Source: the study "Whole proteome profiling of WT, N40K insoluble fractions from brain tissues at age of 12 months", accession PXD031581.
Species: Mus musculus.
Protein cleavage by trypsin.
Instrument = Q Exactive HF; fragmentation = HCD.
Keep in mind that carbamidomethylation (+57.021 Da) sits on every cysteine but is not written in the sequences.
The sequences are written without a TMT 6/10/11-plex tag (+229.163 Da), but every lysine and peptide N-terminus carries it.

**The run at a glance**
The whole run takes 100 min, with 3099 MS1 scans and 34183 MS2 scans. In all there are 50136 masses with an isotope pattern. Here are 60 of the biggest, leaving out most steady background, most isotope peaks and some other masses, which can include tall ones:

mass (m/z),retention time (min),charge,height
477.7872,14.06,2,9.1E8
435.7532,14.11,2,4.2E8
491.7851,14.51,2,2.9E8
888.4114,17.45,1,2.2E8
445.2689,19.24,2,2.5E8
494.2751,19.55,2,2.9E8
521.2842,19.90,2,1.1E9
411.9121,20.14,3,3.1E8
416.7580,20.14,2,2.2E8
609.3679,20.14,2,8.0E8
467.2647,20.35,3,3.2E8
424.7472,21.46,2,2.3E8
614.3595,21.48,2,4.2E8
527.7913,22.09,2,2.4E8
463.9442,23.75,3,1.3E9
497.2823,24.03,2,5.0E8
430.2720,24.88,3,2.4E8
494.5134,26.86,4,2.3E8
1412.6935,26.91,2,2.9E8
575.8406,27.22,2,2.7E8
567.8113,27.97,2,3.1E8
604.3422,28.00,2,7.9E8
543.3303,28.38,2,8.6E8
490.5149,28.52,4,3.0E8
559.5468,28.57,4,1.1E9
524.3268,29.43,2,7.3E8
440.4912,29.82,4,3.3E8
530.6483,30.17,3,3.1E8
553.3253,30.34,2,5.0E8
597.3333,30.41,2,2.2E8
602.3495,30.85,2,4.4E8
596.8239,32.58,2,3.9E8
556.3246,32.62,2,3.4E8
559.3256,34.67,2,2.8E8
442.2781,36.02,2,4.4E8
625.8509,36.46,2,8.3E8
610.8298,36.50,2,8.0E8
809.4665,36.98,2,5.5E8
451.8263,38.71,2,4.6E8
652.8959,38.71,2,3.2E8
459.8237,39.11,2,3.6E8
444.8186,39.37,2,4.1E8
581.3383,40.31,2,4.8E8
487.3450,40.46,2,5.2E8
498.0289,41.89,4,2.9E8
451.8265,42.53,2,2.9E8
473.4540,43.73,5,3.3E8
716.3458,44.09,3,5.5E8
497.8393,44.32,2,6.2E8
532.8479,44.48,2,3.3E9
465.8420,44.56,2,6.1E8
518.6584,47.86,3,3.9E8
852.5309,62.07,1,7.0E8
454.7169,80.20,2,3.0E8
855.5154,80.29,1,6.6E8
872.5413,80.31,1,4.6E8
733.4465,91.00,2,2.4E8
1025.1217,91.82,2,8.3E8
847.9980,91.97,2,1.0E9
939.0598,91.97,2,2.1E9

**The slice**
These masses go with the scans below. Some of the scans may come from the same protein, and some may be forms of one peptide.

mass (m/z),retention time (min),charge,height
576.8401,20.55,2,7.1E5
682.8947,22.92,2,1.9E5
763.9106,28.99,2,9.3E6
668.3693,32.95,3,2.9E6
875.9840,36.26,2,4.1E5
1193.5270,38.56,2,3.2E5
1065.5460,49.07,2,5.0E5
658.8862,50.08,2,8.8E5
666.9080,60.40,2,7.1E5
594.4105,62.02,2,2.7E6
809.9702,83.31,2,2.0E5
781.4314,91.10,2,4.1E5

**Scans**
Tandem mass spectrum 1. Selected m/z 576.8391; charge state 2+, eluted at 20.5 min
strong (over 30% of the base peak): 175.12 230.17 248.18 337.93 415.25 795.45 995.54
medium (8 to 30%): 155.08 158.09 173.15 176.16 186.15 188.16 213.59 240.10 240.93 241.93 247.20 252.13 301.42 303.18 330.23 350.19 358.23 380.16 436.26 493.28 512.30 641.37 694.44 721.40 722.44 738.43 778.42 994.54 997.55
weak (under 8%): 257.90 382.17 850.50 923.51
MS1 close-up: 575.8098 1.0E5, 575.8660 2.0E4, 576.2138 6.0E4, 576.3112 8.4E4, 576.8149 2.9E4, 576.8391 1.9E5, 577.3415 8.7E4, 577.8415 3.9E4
Top candidate: QGPPLQQR (99%)
Annotation:
175.12	y1 +R
303.18	y2 +Q
641.37	y5 +PLQ
738.43	y6 +P
795.45	y7 +G
358.23	b1 +Q
415.25	b2 +G
512.30	b3 +P
722.44	b5 +PL
850.50	b6 +Q
158.09	y1-NH3
721.40	y6-NH3
778.42	y7-NH3
330.23	a1
694.44	a5
252.13	int GPP
436.26	int PPLQ
230.17	intact tag

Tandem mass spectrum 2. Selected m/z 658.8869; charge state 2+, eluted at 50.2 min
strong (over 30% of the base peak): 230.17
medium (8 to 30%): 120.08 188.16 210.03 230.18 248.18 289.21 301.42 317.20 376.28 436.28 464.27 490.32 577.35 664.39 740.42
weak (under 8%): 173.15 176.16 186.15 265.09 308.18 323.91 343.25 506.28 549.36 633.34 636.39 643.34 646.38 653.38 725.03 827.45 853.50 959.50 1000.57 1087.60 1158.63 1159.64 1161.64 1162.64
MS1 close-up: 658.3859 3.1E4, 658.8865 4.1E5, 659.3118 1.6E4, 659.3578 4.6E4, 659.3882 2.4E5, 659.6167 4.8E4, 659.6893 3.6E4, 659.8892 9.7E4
Top candidate: SFLSYNK (99%)
Annotation:
376.28	y1 +K
490.32	y2 +N
653.38	y3 +Y
740.42	y4 +S
853.50	y5 +L
1000.57	y6 +F
317.20	b1 +S
464.27	b2 +F
577.35	b3 +L
664.39	b4 +S
827.45	b5 +Y
646.38	b4-H2O
289.21	a1
436.28	a2
549.36	a3
636.39	a4
120.08	imm F
230.17	intact tag

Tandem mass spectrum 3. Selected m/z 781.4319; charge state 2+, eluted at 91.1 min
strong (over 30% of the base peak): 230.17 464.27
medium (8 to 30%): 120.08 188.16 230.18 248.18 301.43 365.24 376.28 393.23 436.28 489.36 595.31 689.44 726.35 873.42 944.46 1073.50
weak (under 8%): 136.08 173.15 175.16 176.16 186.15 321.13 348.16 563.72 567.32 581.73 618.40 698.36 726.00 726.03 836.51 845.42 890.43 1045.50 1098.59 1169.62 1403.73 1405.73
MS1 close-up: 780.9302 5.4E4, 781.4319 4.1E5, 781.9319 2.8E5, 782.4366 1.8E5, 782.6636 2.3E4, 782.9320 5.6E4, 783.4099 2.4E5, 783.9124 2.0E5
Top candidate: YAMMFAELK (99%)
Annotation:
376.28	y1 +K
489.36	y2 +L
618.40	y3 +E
689.44	y4 +A
836.51	y5 +F
1098.59	y7 +MM
1169.62	y8 +A
393.23	b1 +Y
464.27	b2 +A
595.31	b3 +M
726.35	b4 +M
873.42	b5 +F
944.46	b6 +A
1073.50	b7 +E
365.24	a1
436.28	a2
567.32	a3
698.36	a4
845.42	a5
1045.50	a7
348.16	int FAE
120.08	imm F
136.08	imm Y
230.17	intact tag

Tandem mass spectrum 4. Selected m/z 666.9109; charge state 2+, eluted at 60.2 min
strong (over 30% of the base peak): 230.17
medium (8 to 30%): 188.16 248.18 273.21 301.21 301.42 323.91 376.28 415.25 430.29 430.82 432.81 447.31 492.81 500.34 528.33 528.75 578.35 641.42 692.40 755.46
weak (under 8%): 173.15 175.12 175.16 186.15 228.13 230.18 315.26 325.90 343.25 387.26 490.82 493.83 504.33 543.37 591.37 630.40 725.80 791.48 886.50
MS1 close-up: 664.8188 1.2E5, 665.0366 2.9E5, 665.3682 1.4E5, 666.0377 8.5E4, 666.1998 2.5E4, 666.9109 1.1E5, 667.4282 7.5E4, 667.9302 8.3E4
Top candidate: ANLLNMAK (99%)
Annotation:
376.28	y1 +K
447.31	y2 +A
578.35	y3 +M
692.40	y4 +N
301.21	b1 +A
415.25	b2 +N
528.33	b3 +L
641.42	b4 +L
755.46	b5 +N
886.50	b6 +M
430.29	y2-NH3
273.21	a1
387.26	a2
500.34	a3
230.17	intact tag

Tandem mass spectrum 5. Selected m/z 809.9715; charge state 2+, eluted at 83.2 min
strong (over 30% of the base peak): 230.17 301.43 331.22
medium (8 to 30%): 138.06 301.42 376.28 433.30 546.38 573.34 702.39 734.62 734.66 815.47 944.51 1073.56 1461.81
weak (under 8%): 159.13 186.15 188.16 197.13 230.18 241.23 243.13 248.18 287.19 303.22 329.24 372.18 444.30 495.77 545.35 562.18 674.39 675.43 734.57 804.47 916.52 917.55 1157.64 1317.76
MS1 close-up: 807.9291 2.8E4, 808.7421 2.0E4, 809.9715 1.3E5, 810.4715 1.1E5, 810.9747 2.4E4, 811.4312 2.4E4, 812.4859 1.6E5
Top candidate: TLEELEELGK (99%)
Annotation:
376.28	y1 +K
433.30	y2 +G
546.38	y3 +L
675.43	y4 +E
804.47	y5 +E
917.55	y6 +L
331.22	b1 +T
444.30	b2 +L
573.34	b3 +E
702.39	b4 +E
815.47	b5 +L
944.51	b6 +E
1073.56	b7 +E
303.22	a1
545.35	a3
674.39	a4
916.52	a6
243.13	int LE
372.18	int LEE
230.17	intact tag

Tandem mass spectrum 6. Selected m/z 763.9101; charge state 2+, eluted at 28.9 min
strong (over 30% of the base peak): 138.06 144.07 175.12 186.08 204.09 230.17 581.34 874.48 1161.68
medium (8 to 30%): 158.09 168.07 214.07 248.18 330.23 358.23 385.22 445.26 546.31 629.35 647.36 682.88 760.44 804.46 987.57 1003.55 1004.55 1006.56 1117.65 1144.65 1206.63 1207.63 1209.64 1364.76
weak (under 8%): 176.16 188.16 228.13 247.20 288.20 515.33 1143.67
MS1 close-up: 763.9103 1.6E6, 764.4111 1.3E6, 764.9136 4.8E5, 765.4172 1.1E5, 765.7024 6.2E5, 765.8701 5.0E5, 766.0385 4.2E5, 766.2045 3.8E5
Top candidate: QSTTLNLR and O-linked sugar of composition HexNAc1Hex1 (+365.132 Da), position not fixed by the fragments (90%)
Annotation:
175.12	y1 +R
288.20	y2 +L
515.33	y4 +LN
804.46	y7 +STT
358.23	b1 +Q
445.26	b2 +S
546.31	b3 +T
647.36	b4 +T
760.44	b5 +L
874.48	b6 +N
987.57	b7 +L
158.09	y1-NH3
385.22	y3-NH3
629.35	b4-H2O
330.23	a1
138.06	HexNAc fragment oxonium
144.07	HexNAc fragment oxonium
168.07	HexNAc-2H2O oxonium
186.08	HexNAc-H2O oxonium
204.09	HexNAc oxonium
581.34	Y0++
682.88	Y1++
1161.68	Y0
1364.76	Y1
228.13	int LN
230.17	intact tag

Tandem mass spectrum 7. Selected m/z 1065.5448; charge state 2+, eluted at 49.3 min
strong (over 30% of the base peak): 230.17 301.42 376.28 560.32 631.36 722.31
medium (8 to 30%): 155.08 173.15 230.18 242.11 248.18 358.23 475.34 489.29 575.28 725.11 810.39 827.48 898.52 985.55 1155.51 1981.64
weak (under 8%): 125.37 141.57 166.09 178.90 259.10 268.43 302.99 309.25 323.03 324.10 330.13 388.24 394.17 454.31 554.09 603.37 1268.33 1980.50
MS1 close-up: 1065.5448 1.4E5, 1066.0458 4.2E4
Top candidate: ASTAAPVASPAAPSPGSSGGGGF (90%)
Annotation:
166.09	y1 +F
394.17	y5
722.31	y9
388.24	b2 +AS
489.29	b3 +T
560.32	b4 +A
631.36	b5 +A
827.48	b7 +PV
898.52	b8 +A
985.55	b9 +S
603.37	a5
242.11	int SPG
259.10	int SGGG
230.17	intact tag

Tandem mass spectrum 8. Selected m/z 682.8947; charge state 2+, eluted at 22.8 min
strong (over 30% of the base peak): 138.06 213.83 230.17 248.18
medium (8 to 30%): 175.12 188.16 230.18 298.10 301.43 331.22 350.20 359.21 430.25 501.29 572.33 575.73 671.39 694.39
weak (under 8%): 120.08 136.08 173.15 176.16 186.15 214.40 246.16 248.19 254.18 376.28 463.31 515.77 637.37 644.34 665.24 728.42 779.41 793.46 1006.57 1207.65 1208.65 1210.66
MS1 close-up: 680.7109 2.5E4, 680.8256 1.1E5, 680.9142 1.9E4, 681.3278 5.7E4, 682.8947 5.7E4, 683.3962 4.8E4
Top candidate: EAAAVGSSSK (99%)
Annotation:
376.28	y1 +K
463.31	y2 +S
637.37	y4 +SS
694.39	y5 +G
793.46	y6 +V
1006.57	y9 +AAA
359.21	b1 +E
430.25	b2 +A
501.29	b3 +A
572.33	b4 +A
671.39	b5 +V
728.42	b6 +G
331.22	a1
230.17	intact tag

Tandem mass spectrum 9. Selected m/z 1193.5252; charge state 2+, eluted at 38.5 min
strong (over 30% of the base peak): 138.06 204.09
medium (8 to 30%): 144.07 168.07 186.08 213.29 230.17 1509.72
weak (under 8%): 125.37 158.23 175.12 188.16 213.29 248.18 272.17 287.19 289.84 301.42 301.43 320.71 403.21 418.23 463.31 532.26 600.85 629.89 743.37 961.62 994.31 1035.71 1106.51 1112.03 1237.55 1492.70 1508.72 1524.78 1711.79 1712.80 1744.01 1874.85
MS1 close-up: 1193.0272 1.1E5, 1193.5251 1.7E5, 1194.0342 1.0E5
Top candidate: GMPNNFSEMPR carrying about 876 Da of N-glycan of unsettled composition, taking the precursor as the M+1 isotope peak (90%)
Annotation:
175.12	y1 +R
272.17	y2 +P
403.21	y3 +M
532.26	y4 +E
287.19	b1 +G
418.23	b2 +M
743.37	b5 +PNN
1106.51	b8 +FSE
1237.55	b9 +M
138.06	HexNAc fragment oxonium
144.07	HexNAc fragment oxonium
168.07	HexNAc-2H2O oxonium
186.08	HexNAc-H2O oxonium
204.09	HexNAc oxonium
1508.72	Y0
1711.79	Y1
230.17	intact tag

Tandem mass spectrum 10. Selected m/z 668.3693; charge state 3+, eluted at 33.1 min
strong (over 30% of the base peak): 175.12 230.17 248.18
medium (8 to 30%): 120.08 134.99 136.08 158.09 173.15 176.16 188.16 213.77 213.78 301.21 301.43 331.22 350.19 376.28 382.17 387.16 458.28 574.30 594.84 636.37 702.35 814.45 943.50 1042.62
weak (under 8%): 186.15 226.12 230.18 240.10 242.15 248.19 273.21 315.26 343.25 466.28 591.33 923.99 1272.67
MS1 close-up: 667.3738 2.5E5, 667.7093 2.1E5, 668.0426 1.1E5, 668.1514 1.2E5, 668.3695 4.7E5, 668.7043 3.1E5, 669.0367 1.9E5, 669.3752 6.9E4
Top candidate: TNEKEQLQGLNDR (99%)
Annotation:
175.12	y1 +R
702.35	y6
943.50	y8 +QL
331.22	b1 +T
574.30	b3 +NE
466.28	b4++ +K
594.84	b6++ +EQ
158.09	y1-NH3
387.16	y3-NH3
230.17	intact tag

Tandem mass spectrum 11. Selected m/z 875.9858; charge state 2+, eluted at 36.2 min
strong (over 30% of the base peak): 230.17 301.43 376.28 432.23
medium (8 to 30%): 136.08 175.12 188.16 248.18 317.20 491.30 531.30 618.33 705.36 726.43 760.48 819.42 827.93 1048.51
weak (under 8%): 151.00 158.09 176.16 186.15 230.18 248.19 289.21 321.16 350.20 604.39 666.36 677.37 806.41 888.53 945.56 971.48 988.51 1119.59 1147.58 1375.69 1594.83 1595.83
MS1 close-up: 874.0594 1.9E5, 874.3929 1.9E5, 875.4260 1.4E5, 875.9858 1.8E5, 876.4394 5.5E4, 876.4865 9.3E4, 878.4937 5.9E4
Top candidate: SDVSSTGQGVIDK (99%)
Annotation:
376.28	y1 +K
491.30	y2 +D
604.39	y3 +I
760.48	y5 +GV
888.53	y6 +Q
945.56	y7 +G
317.20	b1 +S
432.23	b2 +D
531.30	b3 +V
618.33	b4 +S
705.36	b5 +S
806.41	b6 +T
1048.51	b9 +GQG
1147.58	b10 +V
1375.69	b12 +ID
289.21	a1
677.37	a5
1119.59	a10
230.17	intact tag

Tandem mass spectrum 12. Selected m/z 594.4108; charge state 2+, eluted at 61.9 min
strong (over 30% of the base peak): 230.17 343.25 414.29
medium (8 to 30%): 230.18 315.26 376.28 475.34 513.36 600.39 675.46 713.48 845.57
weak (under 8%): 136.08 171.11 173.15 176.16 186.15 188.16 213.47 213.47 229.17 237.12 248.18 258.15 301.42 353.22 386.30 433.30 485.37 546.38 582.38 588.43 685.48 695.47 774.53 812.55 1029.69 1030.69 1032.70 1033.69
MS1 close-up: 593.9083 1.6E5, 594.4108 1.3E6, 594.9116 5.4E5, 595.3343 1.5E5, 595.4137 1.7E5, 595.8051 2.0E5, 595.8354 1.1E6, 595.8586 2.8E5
Top candidate: IAVSLVK (40%) / IAVSIVK (30%) / LAVSLVK (30%)
Annotation, assuming the first:
376.28	y1 +K
475.34	y2 +V
588.43	y3 +L
675.46	y4 +S
774.53	y5 +V
845.57	y6 +A
343.25	b1 +I
414.29	b2 +A
513.36	b3 +V
600.39	b4 +S
713.48	b5 +L
812.55	b6 +V
582.38	b4-H2O
695.47	b5-H2O
315.26	a1
386.30	a2
485.37	a3
685.48	a5
171.11	int AV
258.15	int AVS
230.17	intact tag

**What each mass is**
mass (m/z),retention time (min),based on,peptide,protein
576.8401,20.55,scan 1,QGPPLQQR,Syn1
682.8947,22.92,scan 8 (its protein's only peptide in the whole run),EAAAVGSSSK,Sympk (rests on one peptide)
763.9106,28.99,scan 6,QSTTLNLR with O-linked sugar of composition HexNAc1Hex1 (+365.132 Da) (unlocalised),Omg
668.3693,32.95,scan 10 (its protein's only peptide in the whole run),TNEKEQLQGLNDR,Ina (rests on one peptide)
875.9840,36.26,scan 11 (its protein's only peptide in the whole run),SDVSSTGQGVIDK,Ncoa2 (rests on one peptide)
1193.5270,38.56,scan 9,"GMPNNFSEMPR plus an N-glycan near 876 Da; its composition is open, taking the precursor as the M+1 isotope peak",Omg
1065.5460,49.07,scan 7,ASTAAPVASPAAPSPGSSGGGGF,Syn1
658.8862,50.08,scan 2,SFLSYNK,Rufy2
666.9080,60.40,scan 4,ANLLNMAK,Rufy2
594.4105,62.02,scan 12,IAVSLVK (I or L uncertain),Rufy2 (or a close relative)
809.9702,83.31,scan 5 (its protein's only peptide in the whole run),TLEELEELGK,Utp14a (rests on one peptide)
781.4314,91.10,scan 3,YAMMFAELK,Huwe1

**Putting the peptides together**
- Scans 1 and 7: 2 peptides of Synapsin-1 (Syn1, O88935). These scans cover residues 54-76 and 477-484 of its 706 residues.
- Scans 2, 4 and 12: 3 peptides of RUN and FYVE domain-containing 2 (Rufy2, Q8BR30). These scans cover residues 12-19, 63-69 and 413-419 of its 437 residues. 1 of the peptides could also come from a close relative.
- Scans 6 and 9: 2 peptides of Oligodendrocyte-myelin glycoprotein (Omg, Q63912). These scans cover residues 385-403 of its 440 residues.